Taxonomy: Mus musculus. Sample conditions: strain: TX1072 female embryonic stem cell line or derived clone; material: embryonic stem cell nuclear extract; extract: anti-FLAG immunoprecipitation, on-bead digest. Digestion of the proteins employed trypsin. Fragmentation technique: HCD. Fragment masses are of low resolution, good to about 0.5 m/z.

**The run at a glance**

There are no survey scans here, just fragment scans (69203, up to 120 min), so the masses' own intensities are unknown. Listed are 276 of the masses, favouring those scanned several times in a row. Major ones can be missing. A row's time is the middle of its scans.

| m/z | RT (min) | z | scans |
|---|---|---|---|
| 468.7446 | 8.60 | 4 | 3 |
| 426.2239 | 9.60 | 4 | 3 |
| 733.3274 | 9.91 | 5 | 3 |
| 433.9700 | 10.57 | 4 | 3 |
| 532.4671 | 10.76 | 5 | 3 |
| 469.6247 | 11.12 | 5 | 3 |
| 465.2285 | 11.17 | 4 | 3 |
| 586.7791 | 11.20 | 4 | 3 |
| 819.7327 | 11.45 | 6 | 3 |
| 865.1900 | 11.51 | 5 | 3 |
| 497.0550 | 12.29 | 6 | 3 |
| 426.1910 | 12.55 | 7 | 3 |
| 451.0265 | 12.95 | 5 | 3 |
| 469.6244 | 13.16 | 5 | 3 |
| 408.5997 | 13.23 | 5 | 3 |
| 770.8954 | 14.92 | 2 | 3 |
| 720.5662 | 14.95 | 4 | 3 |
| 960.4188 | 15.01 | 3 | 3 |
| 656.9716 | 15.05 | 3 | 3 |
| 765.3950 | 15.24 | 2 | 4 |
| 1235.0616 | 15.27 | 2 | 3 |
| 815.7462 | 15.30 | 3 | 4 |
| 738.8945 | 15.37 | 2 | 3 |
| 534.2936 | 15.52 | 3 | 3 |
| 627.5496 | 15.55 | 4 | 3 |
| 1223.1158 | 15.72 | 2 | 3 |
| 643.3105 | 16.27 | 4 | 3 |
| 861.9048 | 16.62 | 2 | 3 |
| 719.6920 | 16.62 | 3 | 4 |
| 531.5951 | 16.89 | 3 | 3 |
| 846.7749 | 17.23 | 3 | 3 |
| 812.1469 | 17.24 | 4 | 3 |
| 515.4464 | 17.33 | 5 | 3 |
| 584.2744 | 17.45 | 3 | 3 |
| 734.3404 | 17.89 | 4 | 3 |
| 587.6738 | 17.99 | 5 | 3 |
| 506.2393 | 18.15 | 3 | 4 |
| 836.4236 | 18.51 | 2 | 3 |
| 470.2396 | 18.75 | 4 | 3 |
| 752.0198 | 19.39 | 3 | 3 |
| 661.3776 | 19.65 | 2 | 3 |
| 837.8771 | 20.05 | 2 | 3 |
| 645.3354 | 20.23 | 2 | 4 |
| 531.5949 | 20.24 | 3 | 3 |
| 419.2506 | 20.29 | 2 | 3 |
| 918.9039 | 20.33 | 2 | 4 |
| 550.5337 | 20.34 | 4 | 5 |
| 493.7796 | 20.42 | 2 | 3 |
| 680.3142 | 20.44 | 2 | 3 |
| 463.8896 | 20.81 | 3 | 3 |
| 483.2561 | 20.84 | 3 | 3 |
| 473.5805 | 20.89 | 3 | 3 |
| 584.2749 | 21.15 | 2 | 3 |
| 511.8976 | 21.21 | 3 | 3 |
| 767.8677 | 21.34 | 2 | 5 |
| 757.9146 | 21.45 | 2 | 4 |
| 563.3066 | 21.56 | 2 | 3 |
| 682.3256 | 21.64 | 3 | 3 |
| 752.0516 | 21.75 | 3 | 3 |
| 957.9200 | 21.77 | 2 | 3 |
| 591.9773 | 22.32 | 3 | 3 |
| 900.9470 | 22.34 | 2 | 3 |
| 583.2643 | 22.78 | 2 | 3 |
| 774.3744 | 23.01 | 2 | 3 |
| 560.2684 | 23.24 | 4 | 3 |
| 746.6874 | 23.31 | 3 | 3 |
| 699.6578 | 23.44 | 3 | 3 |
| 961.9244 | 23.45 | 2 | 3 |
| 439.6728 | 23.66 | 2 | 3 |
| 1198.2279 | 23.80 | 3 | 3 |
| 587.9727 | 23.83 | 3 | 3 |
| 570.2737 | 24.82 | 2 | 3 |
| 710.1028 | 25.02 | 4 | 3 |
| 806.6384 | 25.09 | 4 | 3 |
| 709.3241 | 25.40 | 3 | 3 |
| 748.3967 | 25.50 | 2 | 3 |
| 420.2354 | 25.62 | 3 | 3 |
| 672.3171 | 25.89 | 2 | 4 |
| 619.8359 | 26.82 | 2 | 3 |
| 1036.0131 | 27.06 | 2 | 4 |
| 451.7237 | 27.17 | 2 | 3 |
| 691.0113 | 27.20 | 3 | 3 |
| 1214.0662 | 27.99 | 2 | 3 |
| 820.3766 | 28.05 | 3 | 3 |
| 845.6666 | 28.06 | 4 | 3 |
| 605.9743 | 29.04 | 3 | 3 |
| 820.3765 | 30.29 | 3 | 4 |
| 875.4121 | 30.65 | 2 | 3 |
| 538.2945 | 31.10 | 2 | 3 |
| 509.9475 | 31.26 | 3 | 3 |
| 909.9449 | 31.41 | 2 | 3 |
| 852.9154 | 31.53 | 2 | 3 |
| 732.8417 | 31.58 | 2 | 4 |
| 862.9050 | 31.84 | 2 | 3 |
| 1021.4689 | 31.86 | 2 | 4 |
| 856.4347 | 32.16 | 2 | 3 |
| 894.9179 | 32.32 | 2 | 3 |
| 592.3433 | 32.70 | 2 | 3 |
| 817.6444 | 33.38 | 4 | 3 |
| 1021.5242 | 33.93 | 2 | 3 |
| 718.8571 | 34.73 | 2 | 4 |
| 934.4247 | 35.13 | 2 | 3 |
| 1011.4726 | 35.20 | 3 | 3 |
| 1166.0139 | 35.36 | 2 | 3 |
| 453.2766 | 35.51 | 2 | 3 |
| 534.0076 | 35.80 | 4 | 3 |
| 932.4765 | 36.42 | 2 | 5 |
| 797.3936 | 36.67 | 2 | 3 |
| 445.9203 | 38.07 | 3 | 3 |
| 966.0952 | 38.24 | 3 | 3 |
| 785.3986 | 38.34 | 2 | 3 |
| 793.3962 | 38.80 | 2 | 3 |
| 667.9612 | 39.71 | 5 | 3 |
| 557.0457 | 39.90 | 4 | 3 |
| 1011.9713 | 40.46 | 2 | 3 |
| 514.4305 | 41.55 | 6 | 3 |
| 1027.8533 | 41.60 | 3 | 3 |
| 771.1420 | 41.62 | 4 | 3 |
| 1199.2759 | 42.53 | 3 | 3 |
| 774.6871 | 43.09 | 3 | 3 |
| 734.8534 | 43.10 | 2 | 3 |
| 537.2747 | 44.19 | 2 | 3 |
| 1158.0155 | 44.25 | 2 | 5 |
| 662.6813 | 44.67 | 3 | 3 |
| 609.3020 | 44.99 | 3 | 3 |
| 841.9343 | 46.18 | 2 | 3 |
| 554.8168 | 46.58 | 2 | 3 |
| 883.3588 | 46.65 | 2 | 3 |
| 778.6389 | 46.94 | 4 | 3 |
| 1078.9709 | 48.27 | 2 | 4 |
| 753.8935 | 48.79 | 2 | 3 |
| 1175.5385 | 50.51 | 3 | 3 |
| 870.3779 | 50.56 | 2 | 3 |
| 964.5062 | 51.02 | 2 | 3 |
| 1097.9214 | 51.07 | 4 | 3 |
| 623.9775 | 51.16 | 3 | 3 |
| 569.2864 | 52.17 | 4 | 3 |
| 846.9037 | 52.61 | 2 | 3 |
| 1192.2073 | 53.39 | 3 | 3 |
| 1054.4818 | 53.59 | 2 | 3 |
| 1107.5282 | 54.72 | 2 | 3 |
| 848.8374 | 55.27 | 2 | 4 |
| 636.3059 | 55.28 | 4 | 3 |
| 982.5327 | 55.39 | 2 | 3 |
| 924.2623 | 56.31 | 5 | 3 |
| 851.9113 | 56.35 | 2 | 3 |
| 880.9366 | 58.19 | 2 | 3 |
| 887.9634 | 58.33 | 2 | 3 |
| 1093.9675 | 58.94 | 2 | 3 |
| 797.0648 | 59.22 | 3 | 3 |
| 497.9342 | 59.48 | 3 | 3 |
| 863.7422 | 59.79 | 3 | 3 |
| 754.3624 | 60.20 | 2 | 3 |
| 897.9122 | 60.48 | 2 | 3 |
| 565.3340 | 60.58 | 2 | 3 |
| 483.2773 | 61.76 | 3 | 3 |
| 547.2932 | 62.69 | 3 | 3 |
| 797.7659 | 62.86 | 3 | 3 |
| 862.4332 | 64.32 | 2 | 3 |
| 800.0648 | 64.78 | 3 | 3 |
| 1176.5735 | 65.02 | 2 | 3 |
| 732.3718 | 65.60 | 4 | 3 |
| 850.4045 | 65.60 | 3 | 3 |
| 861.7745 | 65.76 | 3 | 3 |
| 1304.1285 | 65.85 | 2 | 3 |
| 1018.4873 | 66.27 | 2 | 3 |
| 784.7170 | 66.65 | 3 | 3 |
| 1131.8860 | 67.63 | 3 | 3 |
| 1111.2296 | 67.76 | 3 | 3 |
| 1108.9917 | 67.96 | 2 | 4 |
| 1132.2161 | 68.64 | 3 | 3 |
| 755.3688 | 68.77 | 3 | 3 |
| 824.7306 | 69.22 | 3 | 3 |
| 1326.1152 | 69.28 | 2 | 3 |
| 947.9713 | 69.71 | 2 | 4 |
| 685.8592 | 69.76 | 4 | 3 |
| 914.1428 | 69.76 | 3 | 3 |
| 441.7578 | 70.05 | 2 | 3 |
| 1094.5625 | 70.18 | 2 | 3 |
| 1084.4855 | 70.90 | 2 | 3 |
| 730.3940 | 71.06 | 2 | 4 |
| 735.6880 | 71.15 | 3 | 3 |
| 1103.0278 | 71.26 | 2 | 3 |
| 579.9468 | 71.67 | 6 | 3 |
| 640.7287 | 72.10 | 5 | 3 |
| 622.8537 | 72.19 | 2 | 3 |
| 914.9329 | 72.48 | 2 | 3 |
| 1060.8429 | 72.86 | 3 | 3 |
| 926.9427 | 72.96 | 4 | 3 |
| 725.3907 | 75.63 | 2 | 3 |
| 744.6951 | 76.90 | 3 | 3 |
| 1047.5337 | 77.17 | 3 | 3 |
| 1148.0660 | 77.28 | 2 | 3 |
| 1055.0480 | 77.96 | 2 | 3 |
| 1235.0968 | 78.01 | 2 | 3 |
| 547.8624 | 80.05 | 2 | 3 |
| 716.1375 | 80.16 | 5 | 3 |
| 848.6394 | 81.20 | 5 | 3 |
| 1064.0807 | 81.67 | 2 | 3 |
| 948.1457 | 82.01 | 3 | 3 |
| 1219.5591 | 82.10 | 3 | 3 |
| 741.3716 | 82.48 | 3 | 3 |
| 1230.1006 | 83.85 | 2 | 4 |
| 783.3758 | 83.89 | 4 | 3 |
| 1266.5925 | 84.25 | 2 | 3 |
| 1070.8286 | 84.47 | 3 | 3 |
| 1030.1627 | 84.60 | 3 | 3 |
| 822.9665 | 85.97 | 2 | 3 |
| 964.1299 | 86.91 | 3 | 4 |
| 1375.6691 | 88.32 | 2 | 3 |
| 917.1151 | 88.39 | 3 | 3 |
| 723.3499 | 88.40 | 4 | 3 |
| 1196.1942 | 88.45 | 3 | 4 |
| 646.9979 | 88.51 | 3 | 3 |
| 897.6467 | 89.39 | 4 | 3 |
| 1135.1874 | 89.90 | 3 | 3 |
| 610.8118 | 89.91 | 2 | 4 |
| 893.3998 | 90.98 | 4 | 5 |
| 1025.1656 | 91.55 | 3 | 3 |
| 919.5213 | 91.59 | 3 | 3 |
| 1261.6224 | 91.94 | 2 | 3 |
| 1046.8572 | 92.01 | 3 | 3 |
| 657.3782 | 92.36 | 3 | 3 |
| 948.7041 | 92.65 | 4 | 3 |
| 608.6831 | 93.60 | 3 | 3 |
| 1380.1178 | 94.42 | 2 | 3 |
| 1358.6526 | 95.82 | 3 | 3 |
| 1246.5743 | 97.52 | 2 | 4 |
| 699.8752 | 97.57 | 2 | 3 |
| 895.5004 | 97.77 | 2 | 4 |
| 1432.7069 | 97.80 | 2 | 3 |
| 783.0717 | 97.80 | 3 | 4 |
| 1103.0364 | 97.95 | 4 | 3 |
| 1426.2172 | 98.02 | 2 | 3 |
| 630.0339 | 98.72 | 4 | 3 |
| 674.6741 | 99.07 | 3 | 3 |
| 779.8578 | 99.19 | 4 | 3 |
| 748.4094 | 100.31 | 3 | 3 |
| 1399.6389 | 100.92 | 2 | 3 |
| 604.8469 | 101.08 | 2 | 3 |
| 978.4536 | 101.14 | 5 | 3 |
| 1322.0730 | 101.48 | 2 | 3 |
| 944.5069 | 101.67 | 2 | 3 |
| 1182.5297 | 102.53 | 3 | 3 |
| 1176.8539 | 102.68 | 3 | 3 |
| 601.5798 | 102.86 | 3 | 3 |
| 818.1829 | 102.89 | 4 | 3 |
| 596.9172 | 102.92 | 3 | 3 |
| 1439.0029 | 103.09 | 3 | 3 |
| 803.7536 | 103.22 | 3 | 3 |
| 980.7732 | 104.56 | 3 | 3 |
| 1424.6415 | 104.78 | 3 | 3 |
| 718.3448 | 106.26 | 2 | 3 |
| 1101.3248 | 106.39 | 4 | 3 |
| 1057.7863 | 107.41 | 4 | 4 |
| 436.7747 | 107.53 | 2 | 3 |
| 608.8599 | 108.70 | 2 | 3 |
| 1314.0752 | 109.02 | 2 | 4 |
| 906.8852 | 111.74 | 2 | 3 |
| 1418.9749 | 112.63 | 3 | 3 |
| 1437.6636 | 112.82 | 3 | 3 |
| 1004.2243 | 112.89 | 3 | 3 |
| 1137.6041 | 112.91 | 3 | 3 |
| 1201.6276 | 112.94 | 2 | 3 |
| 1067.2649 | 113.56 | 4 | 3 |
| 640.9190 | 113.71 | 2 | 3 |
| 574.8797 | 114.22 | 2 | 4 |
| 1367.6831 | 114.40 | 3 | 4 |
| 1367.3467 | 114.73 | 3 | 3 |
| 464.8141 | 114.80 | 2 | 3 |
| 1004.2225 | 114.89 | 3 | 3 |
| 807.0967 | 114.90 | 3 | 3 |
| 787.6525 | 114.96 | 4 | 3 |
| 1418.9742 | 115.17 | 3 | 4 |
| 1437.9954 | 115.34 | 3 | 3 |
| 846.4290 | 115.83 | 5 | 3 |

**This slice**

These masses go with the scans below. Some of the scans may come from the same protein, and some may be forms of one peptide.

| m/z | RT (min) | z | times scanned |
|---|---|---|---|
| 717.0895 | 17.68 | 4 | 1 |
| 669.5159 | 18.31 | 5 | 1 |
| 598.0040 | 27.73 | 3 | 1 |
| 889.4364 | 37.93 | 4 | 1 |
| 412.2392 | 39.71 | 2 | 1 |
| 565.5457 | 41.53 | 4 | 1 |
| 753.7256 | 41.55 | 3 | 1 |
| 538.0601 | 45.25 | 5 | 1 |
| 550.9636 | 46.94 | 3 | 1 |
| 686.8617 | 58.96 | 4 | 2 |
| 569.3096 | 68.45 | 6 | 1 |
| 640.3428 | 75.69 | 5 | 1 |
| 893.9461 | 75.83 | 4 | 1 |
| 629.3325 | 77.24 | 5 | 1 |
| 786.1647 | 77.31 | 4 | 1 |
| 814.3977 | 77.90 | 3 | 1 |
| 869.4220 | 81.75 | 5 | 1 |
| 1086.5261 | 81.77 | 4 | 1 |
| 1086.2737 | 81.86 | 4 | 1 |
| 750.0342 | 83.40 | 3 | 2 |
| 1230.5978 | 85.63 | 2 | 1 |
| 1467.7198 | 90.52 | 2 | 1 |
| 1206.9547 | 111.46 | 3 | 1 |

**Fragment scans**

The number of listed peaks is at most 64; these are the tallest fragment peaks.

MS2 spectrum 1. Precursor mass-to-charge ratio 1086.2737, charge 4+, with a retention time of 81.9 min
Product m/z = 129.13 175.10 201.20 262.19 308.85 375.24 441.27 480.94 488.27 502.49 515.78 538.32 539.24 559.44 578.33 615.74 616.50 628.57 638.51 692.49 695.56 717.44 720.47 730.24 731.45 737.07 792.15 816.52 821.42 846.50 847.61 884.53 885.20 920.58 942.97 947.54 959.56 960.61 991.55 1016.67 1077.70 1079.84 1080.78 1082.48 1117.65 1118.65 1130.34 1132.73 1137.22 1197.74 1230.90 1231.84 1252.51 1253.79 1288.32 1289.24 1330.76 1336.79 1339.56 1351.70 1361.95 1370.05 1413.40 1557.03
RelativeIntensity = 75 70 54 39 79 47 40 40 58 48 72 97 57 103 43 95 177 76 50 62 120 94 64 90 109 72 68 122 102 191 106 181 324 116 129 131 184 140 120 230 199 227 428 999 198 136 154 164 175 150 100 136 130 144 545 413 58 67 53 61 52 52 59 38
Sequence: SREESQVMGTGNLQSTMLEGHGMNPPDLDLSAIDDKILSR [confident]
Annotation: b(24)++ = 1288.32, y(10)+ = 1117.65, y(7)+ = 846.50, y(8)+ = 959.56, y(16)++ = 884.53, y(5)+ = 616.50, b(21)++ = 1137.22, y(21)++ = 1132.73, y(23)++ = 1253.79, y(8)+ iso1 = 960.61, y(10)+ iso1 = 1118.65, b(8)+ = 947.54, b(7)+ = 816.52, b(13)++ = 695.56, y(6)+ = 731.45, y(7)+ iso1 = 847.61, y(10)++ = 559.44, b(23)+++ = 821.42, y(11)+ or b(23)++ = 1230.90, b(6)+ = 717.44, y(13)++ = 730.24, y(5)++ = 308.85, y(9)++ = 515.78, y(1)+ = 175.10, b(25)++ = 1336.79, y(4)+ = 488.27, y(25)++ = 1370.05, y(3)+ = 375.24, y(2)+ = 262.19

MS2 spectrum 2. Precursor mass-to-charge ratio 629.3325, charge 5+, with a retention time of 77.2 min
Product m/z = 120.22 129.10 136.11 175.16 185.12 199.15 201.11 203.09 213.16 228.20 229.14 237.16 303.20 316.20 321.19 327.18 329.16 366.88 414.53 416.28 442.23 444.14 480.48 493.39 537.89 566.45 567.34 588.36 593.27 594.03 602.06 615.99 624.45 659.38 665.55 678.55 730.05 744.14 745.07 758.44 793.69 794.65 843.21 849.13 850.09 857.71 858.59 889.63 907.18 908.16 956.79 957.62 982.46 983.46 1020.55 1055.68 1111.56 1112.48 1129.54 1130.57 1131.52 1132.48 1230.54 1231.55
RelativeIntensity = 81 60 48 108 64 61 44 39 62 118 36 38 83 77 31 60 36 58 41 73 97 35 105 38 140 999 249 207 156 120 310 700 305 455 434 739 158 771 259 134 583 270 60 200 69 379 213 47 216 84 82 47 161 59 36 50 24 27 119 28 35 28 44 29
Sequence: HVDAHATLNDGVVVQVMGLLSNNNQALRR at M+1 [probable]
Annotation: b(11)++ = 566.45, y(13)++ = 744.14, y(12)++ = 678.55, b(12)++ = 615.99, y(14)++ = 793.69, b(13)++ = 665.55, y(15)++ = 857.71, y(16)++ = 907.18, y(10)++ = 593.27, b(10)++ = 537.89, y(1)+ = 175.16, b(9)++ = 480.48, y(17)++ = 956.79, b(6)++ = 316.20, b(7)++ = 366.88, b(12)+ = 1230.54, b(2)+ = 237.16, y(8)++ = 493.39, b(11)+ = 1131.52, y(3)+ = 444.14, b(12)+ iso1 = 1231.55, b(11)+ iso1 = 1132.48

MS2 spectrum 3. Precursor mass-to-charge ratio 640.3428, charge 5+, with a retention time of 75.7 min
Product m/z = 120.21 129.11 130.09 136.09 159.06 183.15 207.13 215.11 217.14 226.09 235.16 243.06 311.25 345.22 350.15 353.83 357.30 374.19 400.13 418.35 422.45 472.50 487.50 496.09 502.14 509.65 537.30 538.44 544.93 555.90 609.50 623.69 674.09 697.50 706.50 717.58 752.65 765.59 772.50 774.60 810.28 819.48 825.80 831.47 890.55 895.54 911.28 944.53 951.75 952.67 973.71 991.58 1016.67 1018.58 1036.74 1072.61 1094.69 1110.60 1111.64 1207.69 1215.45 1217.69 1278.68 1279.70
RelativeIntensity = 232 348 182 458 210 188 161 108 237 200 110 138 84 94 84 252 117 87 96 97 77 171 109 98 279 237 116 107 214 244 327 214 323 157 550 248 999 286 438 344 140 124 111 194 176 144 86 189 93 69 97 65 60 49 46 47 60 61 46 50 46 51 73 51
Sequence: KPTGLLHLLDEESNFPQATNQTLLDKFK [confident]
Annotation: y(13)++ = 752.65, y(1)-H2O+ = 129.11, b(14)++ = 774.60, b(11)++ = 609.50, b(12)++ = 674.09, b(14)-H2O++ = 765.59, b(13)++ = 717.58, imm F = 120.21, b(2)+ = 226.09, y(4)+ = 537.30, y(14)++ = 825.80, b(9)++ = 487.50, b(9)+ = 973.71, b(7)++ = 374.19, y(3)+ = 422.45, y(11)+ = 1278.68, b(20)-H2O++ = 1094.69, y(11)+ iso1 = 1279.70, b(11)+ = 1217.69, y(10)+ = 1207.69

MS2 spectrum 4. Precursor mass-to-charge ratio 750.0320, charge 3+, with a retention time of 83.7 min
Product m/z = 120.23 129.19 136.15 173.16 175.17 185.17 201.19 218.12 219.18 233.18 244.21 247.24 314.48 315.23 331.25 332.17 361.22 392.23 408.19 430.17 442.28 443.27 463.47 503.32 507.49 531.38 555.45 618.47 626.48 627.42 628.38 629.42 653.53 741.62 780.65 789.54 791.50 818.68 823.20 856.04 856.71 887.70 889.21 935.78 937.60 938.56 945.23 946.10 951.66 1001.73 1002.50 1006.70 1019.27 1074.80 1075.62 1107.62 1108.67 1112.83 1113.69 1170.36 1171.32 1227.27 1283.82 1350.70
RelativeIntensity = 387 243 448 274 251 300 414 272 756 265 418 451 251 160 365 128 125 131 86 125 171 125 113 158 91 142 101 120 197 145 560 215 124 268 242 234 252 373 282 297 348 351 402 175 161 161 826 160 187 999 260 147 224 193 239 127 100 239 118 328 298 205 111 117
Sequence: VFLDEYMNEFKTLDSTAPK [confident]
Annotation: y(17)++ = 1001.73, y(16)++ = 945.23, a(2)+ = 219.18, b(2)+ = 247.24, imm Y = 136.15, y(2)+ = 244.21, imm F = 120.23, y(15)++ = 887.70, y(14)++ = 823.20, y(13)++ = 741.62, y(1)-H2O+ = 129.19, y(3)+ = 315.23, y(5)+ = 503.32, y(10)+ = 1107.62, y(6)+ = 618.47, y(12)+ = 1350.70, y(10)+ iso1 = 1108.67

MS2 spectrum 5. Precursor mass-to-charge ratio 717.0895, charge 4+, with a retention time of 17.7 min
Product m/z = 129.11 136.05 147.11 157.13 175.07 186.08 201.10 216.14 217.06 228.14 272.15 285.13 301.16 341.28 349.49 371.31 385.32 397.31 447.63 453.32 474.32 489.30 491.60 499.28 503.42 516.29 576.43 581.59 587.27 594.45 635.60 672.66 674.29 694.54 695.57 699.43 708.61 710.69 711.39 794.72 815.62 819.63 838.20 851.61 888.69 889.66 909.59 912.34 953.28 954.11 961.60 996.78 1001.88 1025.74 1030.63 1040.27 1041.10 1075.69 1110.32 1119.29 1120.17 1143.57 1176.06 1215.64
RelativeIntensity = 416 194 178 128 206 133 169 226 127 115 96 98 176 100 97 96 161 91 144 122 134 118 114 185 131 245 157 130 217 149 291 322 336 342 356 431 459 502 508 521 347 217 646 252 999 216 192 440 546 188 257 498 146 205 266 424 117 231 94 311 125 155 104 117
Sequence: SQDNALSASSETSSTLAGKGASSDSEHLK [confident]
Annotation: y(18)++ = 888.69, y(17)++ = 838.20, y(19)++ = 953.28, y(16)++ = 794.72, y(20)++ = 996.78, b(7)-NH3+ = 699.43, y(21)++ = 1040.27, y(1)-H2O+ = 129.11, y(7)+ = 815.62, y(23)++ = 1119.29, y(10)+ = 1030.63, b(10)+ = 961.60, b(5)+ = 516.29, y(22)++ = 1075.69, b(2)+ = 216.14, b(19)-H2O++ = 909.59, b(5)-NH3+ = 499.28, y(1)+ = 147.11, y(12)+ = 1215.64, y(24)++ = 1176.06, y(23)-H2O++ = 1110.32, y(3)+ = 397.31

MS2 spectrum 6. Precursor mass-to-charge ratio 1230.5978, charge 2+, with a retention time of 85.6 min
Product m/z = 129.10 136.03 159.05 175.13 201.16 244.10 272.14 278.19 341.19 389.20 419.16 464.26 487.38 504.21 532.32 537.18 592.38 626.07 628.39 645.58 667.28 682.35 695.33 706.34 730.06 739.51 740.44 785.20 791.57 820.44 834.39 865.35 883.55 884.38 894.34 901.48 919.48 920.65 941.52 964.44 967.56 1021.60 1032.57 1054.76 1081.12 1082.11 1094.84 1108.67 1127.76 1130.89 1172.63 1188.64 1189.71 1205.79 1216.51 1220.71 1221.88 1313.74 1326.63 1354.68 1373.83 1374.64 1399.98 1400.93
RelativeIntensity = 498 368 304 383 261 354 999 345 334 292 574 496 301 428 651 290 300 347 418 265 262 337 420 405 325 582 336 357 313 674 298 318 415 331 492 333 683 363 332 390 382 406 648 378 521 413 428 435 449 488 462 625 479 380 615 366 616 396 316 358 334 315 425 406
Sequence: DGVFLYFEDNAGVIVNNKGEMK at M+1 [probable]
Annotation: b(3)+ = 272.14, y(8)+ = 919.48, y(7)+ = 820.44, b(5)+ = 532.32, y(9)+ = 1032.57, y(11)+ = 1188.64, b(4)+ = 419.16, y(1)-H2O+ = 129.10, y(4)+ = 464.26, y(11)+ iso1 = 1189.71, y(19)++ = 1094.84, b(6)+ = 695.33, y(6)+ = 706.34, y(17)++ = 964.44, imm Y = 136.03, y(8)+ iso1 = 920.65, a(3)+ = 244.10, y(2)+ = 278.19, y(13)+ = 1373.83, y(13)+ iso1 = 1374.64, y(5)+ = 592.38, y(3)-H2O+ = 389.20, a(6)+ = 667.28

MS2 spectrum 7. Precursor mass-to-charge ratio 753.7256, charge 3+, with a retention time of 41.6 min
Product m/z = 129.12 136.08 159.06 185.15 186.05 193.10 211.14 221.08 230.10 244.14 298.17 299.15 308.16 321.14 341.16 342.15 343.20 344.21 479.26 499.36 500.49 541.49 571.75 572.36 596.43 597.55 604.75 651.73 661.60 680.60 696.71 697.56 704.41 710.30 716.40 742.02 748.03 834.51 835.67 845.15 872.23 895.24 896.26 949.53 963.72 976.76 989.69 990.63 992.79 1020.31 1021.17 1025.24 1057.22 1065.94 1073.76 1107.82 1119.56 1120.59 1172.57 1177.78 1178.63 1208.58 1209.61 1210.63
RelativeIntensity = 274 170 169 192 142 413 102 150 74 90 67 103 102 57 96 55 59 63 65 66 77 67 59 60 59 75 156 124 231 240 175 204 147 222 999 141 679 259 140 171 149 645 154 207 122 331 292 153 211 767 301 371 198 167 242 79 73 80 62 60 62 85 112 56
Sequence: LPASNTSLLDKDGIFAHSASSK [probable]
Annotation: y(21)+++ = 716.40, prec-H2O+++ = 748.03, b(2)-H2O+ = 193.10, y(20)++ = 1025.24, y(19)++ = 989.69, y(1)-H2O+ = 129.12, y(8)+ = 834.51, y(21)++ = 1073.76, b(21)++ = 1057.22, b(14)-H2O++ = 704.41, y(8)+ iso1 = 835.67, b(2)+ = 211.14, a(4)+ = 341.16, y(11)+ = 1119.56, y(5)+ = 479.26, y(7)++ = 344.21, y(3)+ = 321.14

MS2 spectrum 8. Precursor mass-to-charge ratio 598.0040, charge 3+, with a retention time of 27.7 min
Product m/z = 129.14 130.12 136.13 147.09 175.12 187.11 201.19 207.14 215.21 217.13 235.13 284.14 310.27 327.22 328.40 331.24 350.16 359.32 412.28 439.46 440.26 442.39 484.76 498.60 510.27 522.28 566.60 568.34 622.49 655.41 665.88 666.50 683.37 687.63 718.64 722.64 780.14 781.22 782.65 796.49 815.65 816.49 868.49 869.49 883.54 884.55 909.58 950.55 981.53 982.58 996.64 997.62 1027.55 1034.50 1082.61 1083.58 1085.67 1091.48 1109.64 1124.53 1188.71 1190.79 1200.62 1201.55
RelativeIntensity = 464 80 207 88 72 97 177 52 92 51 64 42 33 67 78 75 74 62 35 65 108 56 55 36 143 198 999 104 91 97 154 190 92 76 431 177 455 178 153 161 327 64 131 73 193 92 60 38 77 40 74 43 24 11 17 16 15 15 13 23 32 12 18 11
Sequence: DIKPDNLLLDSKGHVK [confident]
Annotation: y(1)-H2O+ = 129.14, y(13)++ = 718.64, y(14)+++ = 522.28, y(8)+ = 883.54, a(2)+ = 201.19, b(7)+ = 796.49, y(14)++ = 782.65, y(4)+ = 440.26, y(5)+ = 568.34, y(6)+ = 655.41, b(6)+ = 683.37, y(8)+ iso1 = 884.55, y(1)+ = 147.09, y(6)++ = 328.40, y(9)+ = 996.64, b(8)+ = 909.58, y(8)++ = 442.39, y(9)+ iso1 = 997.62, y(10)+ = 1109.64

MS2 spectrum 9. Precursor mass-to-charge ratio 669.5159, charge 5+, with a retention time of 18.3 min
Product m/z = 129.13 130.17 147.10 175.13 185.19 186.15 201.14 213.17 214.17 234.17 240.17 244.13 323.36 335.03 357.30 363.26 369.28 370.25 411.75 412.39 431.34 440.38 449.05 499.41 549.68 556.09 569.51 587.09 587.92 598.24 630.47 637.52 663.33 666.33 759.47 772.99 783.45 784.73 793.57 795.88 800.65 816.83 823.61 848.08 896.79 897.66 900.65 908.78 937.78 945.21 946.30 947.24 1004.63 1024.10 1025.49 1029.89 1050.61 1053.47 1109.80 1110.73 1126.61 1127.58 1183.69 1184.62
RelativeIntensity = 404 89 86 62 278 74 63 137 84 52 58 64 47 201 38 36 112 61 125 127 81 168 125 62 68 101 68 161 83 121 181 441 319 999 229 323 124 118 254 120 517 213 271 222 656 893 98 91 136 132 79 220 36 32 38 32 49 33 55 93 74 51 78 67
Sequence: KQGEDNSHTQDTEDLEKDTREELPVNTSK [confident]
Annotation: y(11)++ = 637.52, y(1)-H2O+ or b(2)++ = 129.13, y(14)++ = 823.61, b(14)++ = 793.57, y(21)+++ = 816.83, y(3)+ = 335.03, y(10)++ or y(15)+++ = 587.09, y(16)++ = 937.78, y(4)+ or b(8)++ = 449.05, b(23)+++ = 900.65, y(1)+ = 147.10, y(4)-H2O+ = 431.34, b(9)++ = 499.41, b(2)-NH3+ = 240.17, y(2)+ = 234.17, y(6)++ = 323.36, y(27)+++ = 1029.89

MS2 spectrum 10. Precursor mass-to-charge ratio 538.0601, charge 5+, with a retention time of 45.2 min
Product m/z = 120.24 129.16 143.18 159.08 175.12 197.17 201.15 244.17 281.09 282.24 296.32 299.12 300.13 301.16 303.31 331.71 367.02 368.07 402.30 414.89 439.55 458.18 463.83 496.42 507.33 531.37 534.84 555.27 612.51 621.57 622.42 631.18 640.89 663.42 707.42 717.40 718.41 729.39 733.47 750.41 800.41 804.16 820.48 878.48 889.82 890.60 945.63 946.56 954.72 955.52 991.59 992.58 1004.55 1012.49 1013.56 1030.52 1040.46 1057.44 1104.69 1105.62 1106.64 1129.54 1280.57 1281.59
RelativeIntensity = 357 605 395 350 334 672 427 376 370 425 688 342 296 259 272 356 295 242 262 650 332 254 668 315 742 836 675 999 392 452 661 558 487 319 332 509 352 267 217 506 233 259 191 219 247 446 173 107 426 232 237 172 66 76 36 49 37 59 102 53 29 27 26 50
Sequence: QLTEHAVEGDCDFHILKQDGQFR [confident]
Annotation: y(4)+ = 507.33, prec-H2O^5 = 534.84, y(11)+++ = 463.83, y(5)+ = 622.42, y(6)+ = 750.41, y(10)++ = 621.57, y(16)++ = 954.72, imm F = 120.24, y(1)+ = 175.12, y(13)++ = 804.16, y(15)++ = 889.82, y(8)+ = 991.59, y(7)+ = 878.48, y(16)-H2O++ = 945.63, y(8)+ iso1 = 992.58, y(9)+ = 1104.69, y(9)+ iso1 = 1105.62, b(12)-NH3+ = 1281.59, y(18)-H2O++ = 1030.52, b(12)-H2O+ = 1280.57

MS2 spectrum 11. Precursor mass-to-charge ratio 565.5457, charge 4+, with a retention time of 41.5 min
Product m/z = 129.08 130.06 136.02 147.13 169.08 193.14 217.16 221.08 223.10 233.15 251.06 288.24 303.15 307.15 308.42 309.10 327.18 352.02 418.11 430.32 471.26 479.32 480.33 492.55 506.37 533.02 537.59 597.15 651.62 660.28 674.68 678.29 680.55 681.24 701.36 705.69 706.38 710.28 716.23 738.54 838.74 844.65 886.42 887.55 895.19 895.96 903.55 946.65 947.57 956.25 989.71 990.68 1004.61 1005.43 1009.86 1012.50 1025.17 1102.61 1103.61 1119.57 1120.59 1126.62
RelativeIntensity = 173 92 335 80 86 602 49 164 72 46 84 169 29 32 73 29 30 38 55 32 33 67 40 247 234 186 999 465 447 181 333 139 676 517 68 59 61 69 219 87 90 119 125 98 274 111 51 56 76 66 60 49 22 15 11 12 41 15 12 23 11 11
The same neutral mass as scan 7, at another charge and at about the same time. Recurring here: that scan's y(5)+, y(11)+, y(19)++, y(20)++ and y(21)+++.
Sequence: LPASNTSLLDKDGIFAHSASSK [confident]
Annotation: b(2)-H2O+ = 193.14, y(14)+++ = 492.55, y(21)+++ = 716.23, y(19)+++ = 660.28, y(1)-H2O+ = 129.08, y(16)++ = 838.74, y(14)++ = 738.54, y(1)+ = 147.13, y(9)+ = 947.57, y(5)+ = 479.32, y(19)++ = 989.71, y(2)-NH3+ = 217.16, y(20)++ = 1025.17, y(3)-H2O+ = 303.15, y(11)+ = 1119.57, b(10)+ = 1012.50, y(11)+ iso1 = 1120.59

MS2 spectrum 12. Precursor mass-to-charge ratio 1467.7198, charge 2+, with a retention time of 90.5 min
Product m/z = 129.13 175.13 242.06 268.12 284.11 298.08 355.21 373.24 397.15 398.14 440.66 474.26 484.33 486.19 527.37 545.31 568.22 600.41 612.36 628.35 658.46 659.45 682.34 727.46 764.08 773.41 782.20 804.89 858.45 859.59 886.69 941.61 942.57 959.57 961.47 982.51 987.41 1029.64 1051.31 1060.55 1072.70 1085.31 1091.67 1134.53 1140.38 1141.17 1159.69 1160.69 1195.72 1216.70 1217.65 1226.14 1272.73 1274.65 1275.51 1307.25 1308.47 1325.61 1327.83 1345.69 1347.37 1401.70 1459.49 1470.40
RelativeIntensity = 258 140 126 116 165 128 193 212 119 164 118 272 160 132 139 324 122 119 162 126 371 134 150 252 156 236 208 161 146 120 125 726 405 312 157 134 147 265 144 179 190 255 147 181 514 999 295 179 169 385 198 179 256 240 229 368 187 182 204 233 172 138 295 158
Sequence: LKLEQDMTTVDEADEGSMPADIATLLK [confident]
Annotation: y(9)+ = 941.61, y(9)+ iso1 = 942.57, y(12)+ = 1216.70, y(6)+ = 658.46, y(5)+ = 545.31, b(8)+ = 959.57, y(11)+ or b(10)+ = 1159.69, y(4)+ = 474.26, y(1)-H2O+ = 129.13, b(6)+ = 727.46, b(11)+ = 1274.65, y(7)+ = 773.41, y(13)+ = 1345.69, b(11)+ iso1 = 1275.51, y(3)+ = 373.24, y(12)+ iso1 = 1217.65, b(3)+ = 355.21, y(10)+ = 1072.70, b(9)+ = 1060.55, y(23)++ = 1226.14, y(25)++ = 1347.37, b(22)++ = 1195.72, b(5)+ = 612.36, b(4)+ = 484.33, b(7)+ = 858.45, y(5)-H2O+ = 527.37, y(6)+ iso1 = 659.45, b(2)+ = 242.06

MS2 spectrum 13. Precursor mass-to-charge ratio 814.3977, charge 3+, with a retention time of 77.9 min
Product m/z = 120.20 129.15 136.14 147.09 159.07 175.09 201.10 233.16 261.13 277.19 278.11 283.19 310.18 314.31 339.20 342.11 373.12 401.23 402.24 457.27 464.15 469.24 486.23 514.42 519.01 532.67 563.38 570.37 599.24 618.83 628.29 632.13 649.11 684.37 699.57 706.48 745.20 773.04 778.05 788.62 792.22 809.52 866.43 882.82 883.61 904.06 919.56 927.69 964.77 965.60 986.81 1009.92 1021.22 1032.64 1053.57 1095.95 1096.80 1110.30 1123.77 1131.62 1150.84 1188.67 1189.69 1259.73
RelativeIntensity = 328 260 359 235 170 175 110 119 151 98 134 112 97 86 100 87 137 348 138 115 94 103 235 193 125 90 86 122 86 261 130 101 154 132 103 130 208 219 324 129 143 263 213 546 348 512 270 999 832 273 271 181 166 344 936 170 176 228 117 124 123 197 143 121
Sequence: D[Dehydrated]GVFLYFEDNAGVIVNNKGEMK [probable]
Annotation: y(17)++ = 964.77, y(16)++ = 882.82, imm Y = 136.14, b(4)+ = 401.23, y(9)+ = 1032.64, imm F = 120.20, y(8)+ = 919.56, y(15)++ = 809.52, y(1)-H2O+ = 129.15, y(1)+ = 147.09, y(14)++ = 745.20, y(11)+ = 1188.67, b(5)+ = 514.42, y(18)++ = 1021.22, y(11)+ iso1 = 1189.69, y(2)+ = 278.11, y(6)+ = 706.48, y(10)+ = 1131.62, y(12)+ = 1259.73, y(4)+ = 464.15

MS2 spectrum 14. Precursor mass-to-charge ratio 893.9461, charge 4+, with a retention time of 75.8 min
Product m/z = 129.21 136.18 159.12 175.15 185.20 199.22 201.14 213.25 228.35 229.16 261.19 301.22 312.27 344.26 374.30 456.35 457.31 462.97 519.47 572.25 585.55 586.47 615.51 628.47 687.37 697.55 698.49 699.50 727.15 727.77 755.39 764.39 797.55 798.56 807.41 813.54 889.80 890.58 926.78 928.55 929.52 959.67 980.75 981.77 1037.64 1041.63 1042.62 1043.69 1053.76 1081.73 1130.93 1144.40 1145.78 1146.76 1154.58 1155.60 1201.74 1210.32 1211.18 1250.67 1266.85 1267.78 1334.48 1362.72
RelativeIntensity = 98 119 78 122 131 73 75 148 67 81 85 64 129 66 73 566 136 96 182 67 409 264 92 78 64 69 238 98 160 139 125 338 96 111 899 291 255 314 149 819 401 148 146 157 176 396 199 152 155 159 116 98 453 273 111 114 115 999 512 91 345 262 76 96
Sequence: ALDTTRHELPMQAVHMEGSGQELLDDLEPALR [confident]
Annotation: b(22)++ = 1210.32, b(22)+++ = 807.41, y(8)+ = 928.55, y(4)+ = 456.35, b(21)++ = 1145.78, y(5)+ = 585.55, y(8)+ iso1 = 929.52, y(9)+ = 1041.63, b(23)++ = 1266.85, b(21)+++ = 764.39, y(7)+ = 813.54, prec-H2O++++ = 889.80, y(6)+ = 698.49, y(9)+ iso1 = 1042.62, b(9)++ = 519.47, b(9)+ = 1037.64, b(20)++ or y(20)-H2O++ = 1081.73, y(20)+++ = 727.77, y(4)+ iso1 = 457.31, b(2)+ = 185.20, y(1)+ = 175.15, y(21)++ or y(10)+ = 1154.58, y(6)+ iso1 = 699.50, b(8)++ = 462.97, b(4)++ = 201.14

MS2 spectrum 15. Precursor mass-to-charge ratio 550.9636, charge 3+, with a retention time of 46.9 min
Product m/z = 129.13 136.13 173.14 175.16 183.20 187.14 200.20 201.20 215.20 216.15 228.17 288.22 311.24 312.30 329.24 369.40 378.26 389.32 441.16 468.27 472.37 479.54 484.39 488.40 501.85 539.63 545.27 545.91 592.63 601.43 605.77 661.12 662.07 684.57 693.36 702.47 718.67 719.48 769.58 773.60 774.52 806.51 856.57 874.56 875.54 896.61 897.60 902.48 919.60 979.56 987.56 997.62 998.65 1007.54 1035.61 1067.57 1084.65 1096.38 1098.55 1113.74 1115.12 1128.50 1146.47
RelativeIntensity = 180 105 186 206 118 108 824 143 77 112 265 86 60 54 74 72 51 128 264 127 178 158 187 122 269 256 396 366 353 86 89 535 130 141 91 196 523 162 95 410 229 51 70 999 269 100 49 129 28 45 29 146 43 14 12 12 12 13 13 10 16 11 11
Sequence: NTDHMRPDIVALLR [confident]
Annotation: y(11)++ = 661.12, y(12)++ = 718.67, prec-H2O+++ = 545.27, y(10)++ = 592.63, y(11)+++ = 441.16, y(1)+ = 175.16, b(8)++ = 484.39, y(4)+ = 472.37, y(12)+++ = 479.54, y(6)+ = 684.57, b(4)+ = 468.27, b(2)+ = 216.15, y(8)+ = 896.61, y(2)+ = 288.22, b(6)++ = 378.26, y(8)+ iso1 = 897.60

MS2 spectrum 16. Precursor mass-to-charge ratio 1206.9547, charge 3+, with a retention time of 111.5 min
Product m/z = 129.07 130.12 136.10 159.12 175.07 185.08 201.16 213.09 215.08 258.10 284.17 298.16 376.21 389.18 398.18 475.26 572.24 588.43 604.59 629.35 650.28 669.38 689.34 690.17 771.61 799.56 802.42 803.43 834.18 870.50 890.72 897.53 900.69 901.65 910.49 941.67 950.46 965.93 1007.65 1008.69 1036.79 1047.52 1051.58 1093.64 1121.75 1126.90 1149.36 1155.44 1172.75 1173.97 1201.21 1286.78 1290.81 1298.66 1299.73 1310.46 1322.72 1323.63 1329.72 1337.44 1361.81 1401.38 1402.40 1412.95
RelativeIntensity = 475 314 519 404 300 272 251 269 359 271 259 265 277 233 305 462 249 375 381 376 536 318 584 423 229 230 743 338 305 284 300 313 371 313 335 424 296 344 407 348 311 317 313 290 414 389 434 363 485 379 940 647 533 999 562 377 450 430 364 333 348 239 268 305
Sequence: KDTLTEEETQFYIAETVLAIDSIHQLGFIHR at M+1 [likely]; or KDTLTEEETQ[Deamidated]FYIAETVLAIDSIHQLGFIHR [unlikely]
The 1 Da shift has two readings: isotope or deamidation.
Annotation, assuming the first: imm Y = 136.10, y(11)+ or b(11)+ = 1322.72, y(8)+ = 1007.65, y(10)++ = 604.59, y(5)+ = 629.35, b(10)++ = 588.43, y(16)++ = 910.49, b(9)+ = 1047.52, y(1)+ = 175.07, b(16)++ = 950.46, y(7)+ = 870.50, y(3)++ = 213.09, y(4)+ = 572.24, y(24)++ = 1401.38, b(7)-H2O+ = 799.56

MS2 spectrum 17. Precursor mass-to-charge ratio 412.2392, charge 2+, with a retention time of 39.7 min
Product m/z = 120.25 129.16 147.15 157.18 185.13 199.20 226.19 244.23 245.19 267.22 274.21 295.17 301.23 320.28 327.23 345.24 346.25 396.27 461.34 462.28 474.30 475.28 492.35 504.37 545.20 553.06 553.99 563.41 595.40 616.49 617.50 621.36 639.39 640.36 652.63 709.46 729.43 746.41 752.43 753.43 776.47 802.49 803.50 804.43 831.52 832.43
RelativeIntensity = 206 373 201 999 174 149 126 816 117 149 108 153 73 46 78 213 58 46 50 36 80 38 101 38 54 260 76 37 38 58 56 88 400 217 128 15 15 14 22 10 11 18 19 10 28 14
Sequence: AIFFTPK [confident]
Annotation: a(2)+ = 157.18, y(2)+ = 244.23, y(5)+ = 639.39, y(1)-H2O+ = 129.16, y(5)+ iso1 = 640.36, y(3)+ = 345.24, imm F = 120.25, y(1)+ = 147.15, b(2)+ = 185.13, y(2)-H2O+ = 226.19, y(4)+ = 492.35, y(5)-H2O+ = 621.36, y(4)-H2O+ = 474.30, y(3)-H2O+ = 327.23, b(4)-H2O+ = 461.34, y(5)++ = 320.28, y(6)+ = 752.43, y(6)+ iso1 = 753.43

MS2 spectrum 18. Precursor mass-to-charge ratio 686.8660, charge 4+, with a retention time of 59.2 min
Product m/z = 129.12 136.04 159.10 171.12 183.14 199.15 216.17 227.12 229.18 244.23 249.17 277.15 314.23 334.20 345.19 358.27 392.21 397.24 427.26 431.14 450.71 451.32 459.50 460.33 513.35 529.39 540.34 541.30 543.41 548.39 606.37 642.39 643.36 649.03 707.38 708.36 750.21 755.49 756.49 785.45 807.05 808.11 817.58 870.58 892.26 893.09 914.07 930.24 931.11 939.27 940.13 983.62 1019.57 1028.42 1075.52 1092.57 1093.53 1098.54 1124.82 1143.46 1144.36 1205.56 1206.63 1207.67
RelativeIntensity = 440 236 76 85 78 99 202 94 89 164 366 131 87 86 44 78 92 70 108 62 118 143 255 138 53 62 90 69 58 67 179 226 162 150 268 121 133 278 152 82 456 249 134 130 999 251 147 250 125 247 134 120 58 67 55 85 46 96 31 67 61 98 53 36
Sequence: SKPESLILDEGELKISSPNTFTNPK [confident]
Annotation: y(1)-H2O+ = 129.12, b(7)+ = 755.49, y(6)+ = 707.38, y(17)-H2O++ = 930.24, y(17)++ = 939.27, b(6)+ = 642.39, b(2)+ = 216.17, y(5)+ = 606.37, y(2)+ = 244.23, b(7)+ iso1 = 756.49, b(17)++ = 914.07, b(16)++ = 870.58, y(6)+ iso1 = 708.36, b(9)+ = 983.62, b(2)-NH3+ = 199.15, y(11)+ = 1205.56, y(10)+ = 1092.57, y(3)+ = 358.27, b(5)+ = 529.39, b(19)++ = 1019.57, y(10)-NH3+ = 1075.52, y(11)+ iso1 = 1206.63, y(10)+ iso1 = 1093.53

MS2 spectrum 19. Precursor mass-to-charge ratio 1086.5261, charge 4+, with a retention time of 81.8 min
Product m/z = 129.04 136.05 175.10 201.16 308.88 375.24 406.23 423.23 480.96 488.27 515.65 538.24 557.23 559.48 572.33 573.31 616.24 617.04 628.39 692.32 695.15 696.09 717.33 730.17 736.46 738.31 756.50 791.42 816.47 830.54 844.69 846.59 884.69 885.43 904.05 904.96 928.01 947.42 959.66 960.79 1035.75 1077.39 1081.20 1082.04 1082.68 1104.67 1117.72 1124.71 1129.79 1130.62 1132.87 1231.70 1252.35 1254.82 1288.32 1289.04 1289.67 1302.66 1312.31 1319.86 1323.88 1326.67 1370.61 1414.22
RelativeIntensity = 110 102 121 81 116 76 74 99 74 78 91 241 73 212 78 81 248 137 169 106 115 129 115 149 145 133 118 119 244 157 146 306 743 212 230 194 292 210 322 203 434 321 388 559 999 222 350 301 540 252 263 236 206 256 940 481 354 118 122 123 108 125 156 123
Sequence: SREESQVMGTGNLQSTMLEGHGMNPPDLDLSAIDDKILSR at M+1 [likely]
Annotation: b(24)++ = 1288.32, y(16)++ = 884.69, prec-H2O++++ = 1082.04, y(19)++ = 1035.75, y(10)+ = 1117.72, y(8)+ = 959.66, y(7)+ = 846.59, y(21)++ or y(32)+++ = 1132.87, y(11)++ = 616.24, b(7)+ = 816.47, y(10)++ = 559.48, b(8)+ = 947.42, y(35)+++ = 1252.35, y(8)+ iso1 = 960.79, y(13)++ = 730.17, y(1)+ = 175.10, y(5)++ = 308.88, b(6)+ = 717.33, y(4)+ = 488.27, b(5)-NH3+ = 572.33, y(3)+ = 375.24

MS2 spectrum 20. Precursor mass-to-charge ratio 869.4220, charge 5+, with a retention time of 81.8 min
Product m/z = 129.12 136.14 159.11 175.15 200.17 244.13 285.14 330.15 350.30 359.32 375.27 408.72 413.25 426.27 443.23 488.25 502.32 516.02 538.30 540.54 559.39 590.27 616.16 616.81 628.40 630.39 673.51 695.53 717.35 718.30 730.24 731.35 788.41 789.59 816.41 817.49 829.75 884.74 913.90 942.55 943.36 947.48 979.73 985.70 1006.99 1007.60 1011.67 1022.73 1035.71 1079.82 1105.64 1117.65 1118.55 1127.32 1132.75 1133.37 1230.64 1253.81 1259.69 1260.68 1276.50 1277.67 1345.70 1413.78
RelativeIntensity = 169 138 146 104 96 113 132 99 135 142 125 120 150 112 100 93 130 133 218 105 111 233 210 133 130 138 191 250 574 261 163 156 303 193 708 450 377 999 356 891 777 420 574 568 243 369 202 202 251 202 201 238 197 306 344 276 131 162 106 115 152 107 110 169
Sequence: SREESQVMGTGNLQSTMLEGHGMNPPDLDLSAIDDKILSR at M+1 [probable]
Annotation: y(16)++ = 884.74, y(26)+++ or y(8)-NH3+ = 942.55, b(7)+ = 816.41, b(6)+ = 717.35, b(7)+ iso1 = 817.49, b(8)+ = 947.48, y(25)+++ = 913.90, y(21)++ = 1132.75, a(7)+ = 788.41, b(6)+ iso1 = 718.30, y(19)++ = 1035.71, b(13)++ = 695.53, y(10)+ = 1117.65, y(11)++ = 616.16, b(10)+ = 1105.64, y(10)+ iso1 = 1118.55, y(12)++ = 673.51, y(23)++ = 1253.81, b(12)+ = 1276.50, b(6)++ = 359.32, y(9)++ = 516.02, y(11)+ = 1230.64, b(4)+ = 502.32, y(3)+ = 375.27, b(7)++ = 408.72, b(2)+ = 244.13, y(10)++ = 559.39, y(12)+ = 1345.70, b(12)+ iso1 = 1277.67, y(1)+ = 175.15, y(4)+ = 488.25

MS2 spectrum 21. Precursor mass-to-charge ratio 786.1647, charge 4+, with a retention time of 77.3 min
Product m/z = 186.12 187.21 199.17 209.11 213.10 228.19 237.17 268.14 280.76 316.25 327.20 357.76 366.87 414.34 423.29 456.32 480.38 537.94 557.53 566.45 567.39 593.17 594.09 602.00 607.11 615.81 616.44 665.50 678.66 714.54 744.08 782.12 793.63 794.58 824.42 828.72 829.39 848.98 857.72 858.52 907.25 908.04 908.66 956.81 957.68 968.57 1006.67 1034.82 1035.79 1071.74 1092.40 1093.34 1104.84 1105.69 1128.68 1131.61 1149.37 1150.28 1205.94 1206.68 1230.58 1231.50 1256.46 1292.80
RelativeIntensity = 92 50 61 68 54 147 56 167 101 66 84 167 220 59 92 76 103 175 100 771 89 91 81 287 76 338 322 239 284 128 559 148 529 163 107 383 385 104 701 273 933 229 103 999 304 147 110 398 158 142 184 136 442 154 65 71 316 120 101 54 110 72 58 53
Sequence: HVDAHATLNDGVVVQVMGLLSNNNQALRR [confident]
Annotation: y(17)++ = 956.81, y(16)++ = 907.25, b(11)++ = 566.45, y(15)++ = 857.72, y(13)++ = 744.08, y(14)++ = 793.63, y(19)++ = 1034.82, b(16)++ = 828.72, b(12)++ or b(18)+++ = 615.81, y(21)++ = 1149.37, y(12)++ = 678.66, b(13)++ = 665.50, b(7)++ = 366.87, y(20)++ = 1092.40, b(10)++ = 537.94, y(8)-NH3+ = 968.57, b(12)+ = 1230.58, b(9)++ = 480.38, y(22)++ = 1205.94, b(5)++ = 280.76, b(4)+ or b(8)++ = 423.29, b(12)+ iso1 = 1231.50, b(11)+ = 1131.61, a(2)+ = 209.11, b(6)++ = 316.25, y(23)++ = 1256.46, b(2)+ = 237.17

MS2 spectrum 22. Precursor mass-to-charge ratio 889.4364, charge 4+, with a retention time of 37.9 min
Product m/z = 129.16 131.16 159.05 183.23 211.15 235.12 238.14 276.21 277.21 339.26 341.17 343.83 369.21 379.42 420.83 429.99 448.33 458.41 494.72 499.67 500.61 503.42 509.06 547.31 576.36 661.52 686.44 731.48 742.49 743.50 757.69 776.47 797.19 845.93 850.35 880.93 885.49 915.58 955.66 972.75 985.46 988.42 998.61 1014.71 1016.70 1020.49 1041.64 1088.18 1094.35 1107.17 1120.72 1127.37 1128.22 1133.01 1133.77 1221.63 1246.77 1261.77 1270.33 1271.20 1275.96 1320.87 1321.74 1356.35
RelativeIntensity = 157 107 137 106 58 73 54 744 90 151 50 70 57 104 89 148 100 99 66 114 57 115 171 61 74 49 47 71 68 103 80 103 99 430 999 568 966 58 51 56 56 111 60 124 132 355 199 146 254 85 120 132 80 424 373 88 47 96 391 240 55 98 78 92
Sequence: not identified

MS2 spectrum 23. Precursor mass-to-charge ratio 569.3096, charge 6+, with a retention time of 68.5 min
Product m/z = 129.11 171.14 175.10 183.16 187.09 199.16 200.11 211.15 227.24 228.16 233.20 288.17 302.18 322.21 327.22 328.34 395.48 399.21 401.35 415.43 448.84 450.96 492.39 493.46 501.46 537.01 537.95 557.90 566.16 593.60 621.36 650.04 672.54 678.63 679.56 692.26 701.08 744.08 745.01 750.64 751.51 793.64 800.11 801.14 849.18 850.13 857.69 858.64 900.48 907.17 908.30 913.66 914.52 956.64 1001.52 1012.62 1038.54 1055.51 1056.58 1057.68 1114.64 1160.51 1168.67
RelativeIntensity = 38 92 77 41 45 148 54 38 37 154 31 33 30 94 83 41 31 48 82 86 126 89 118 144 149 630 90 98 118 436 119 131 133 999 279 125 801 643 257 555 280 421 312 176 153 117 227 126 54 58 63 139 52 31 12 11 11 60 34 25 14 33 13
Against scan 21, this peptide measures about 269.18 Da heavier. The peaks in common include scan 21's y(12)++, y(13)++, y(14)++, y(15)++ and y(17)++. Moved by the same mass, divided by the ion's charge: that scan's b(5)++ to 415.43 (b(7)++ here), b(6)++ to 450.96 (b(8)++ here), b(7)++ to 501.46 (b(9)++ here), b(10)++ to 672.54 (b(12)++ here), b(11)++ to 701.08 (b(13)++ here).
Sequence: IRHVDAHATLNDGVVVQVMGLLSNNNQALRR [confident]
Annotation: y(12)++ = 678.63, b(13)++ = 701.08, y(13)++ = 744.08, y(9)++ = 537.01, b(14)++ = 750.64, y(10)++ = 593.60, y(14)++ = 793.64, b(15)++ = 800.11, y(15)++ = 857.69, b(9)++ = 501.46, y(8)++ = 493.46, b(17)++ = 913.66, b(12)++ = 672.54, y(11)++ = 650.04, b(6)+ = 692.26, b(5)+ = 621.36, b(10)++ = 557.90, y(5)++ = 322.21, b(8)++ = 450.96, b(7)++ = 415.43, y(1)+ = 175.10, y(9)-NH3+ = 1055.51, b(8)+ = 900.48, y(9)-NH3+ iso1 = 1056.58, y(17)++ = 956.64, b(10)+ = 1114.64, b(9)+ = 1001.52

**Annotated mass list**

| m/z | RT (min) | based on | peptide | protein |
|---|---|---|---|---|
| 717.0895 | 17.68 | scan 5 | SQDNALSASSETSSTLAGKGASSDSEHLK | Myo9a |
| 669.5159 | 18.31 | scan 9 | KQGEDNSHTQDTEDLEKDTREELPVNTSK | Mtdh |
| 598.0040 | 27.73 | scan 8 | DIKPDNLLLDSKGHVK | Stk38 |
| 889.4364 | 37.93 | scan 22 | unlabelled | - |
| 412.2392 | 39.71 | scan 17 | AIFFTPK | Myo9a |
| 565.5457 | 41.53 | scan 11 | LPASNTSLLDKDGIFAHSASSK | Myo9a |
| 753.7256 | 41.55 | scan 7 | LPASNTSLLDKDGIFAHSASSK | Myo9a |
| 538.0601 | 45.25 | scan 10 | QLTEHAVEGDCDFHILKQDGQFR | Ahsg |
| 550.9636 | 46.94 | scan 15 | NTDHMRPDIVALLR | Myo9a |
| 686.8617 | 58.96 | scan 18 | SKPESLILDEGELKISSPNTFTNPK | Myo9a |
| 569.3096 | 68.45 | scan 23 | IRHVDAHATLNDGVVVQVMGLLSNNNQALRR | G3bp1 |
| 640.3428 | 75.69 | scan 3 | KPTGLLHLLDEESNFPQATNQTLLDKFK | Myo9a |
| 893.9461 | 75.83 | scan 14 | ALDTTRHELPMQAVHMEGSGQELLDDLEPALR | Haus8 |
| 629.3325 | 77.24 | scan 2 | HVDAHATLNDGVVVQVMGLLSNNNQALRR at M+1 | G3bp1 |
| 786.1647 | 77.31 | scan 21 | HVDAHATLNDGVVVQVMGLLSNNNQALRR | G3bp1 |
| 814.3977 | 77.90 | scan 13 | D[Dehydrated]GVFLYFEDNAGVIVNNKGEMK | Rpl23 |
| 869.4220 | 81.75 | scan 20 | SREESQVMGTGNLQSTMLEGHGMNPPDLDLSAIDDKILSR at M+1 | Haus8 |
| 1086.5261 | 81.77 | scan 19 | SREESQVMGTGNLQSTMLEGHGMNPPDLDLSAIDDKILSR at M+1 (uncertain) | Haus8, if the peptide is right |
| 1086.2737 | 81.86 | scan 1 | SREESQVMGTGNLQSTMLEGHGMNPPDLDLSAIDDKILSR | Haus8 |
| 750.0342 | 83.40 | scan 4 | VFLDEYMNEFKTLDSTAPK | Myo9a |
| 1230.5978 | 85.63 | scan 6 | DGVFLYFEDNAGVIVNNKGEMK at M+1 | Rpl23 |
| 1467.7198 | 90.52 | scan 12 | LKLEQDMTTVDEADEGSMPADIATLLK | Smarcad1 |
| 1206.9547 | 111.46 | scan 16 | KDTLTEEETQFYIAETVLAIDSIHQLGFIHR at M+1 (uncertain) | Stk38 |

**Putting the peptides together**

- Scans 1, 14 and 20: 2 peptides of HAUS augmin-like complex subunit 8 (Haus8, Q99L00). These scans cover residues 69-108 and 239-270 of its 373 residues. Scan 19 may belong here too.
- Scans 2, 21 and 23: 2 peptides of Ras GTPase-activating protein-binding protein 1 (G3bp1, P97855). These scans cover residues 77-107 of its 465 residues.
- Scans 3, 4, 5, 7, 11, 15, 17 and 18: 7 peptides of Unconventional myosin-IXa (Myo9a, Q8C170). These scans cover residues 602-629, 668-681, 811-832, 1343-1396, 1678-1684 and 1961-1979 of its 2542 residues.
- Scans 8 and 16: 2 peptides of Serine/threonine-protein kinase 38 (Stk38, Q91VJ4). These scans cover residues 181-227 of its 465 residues.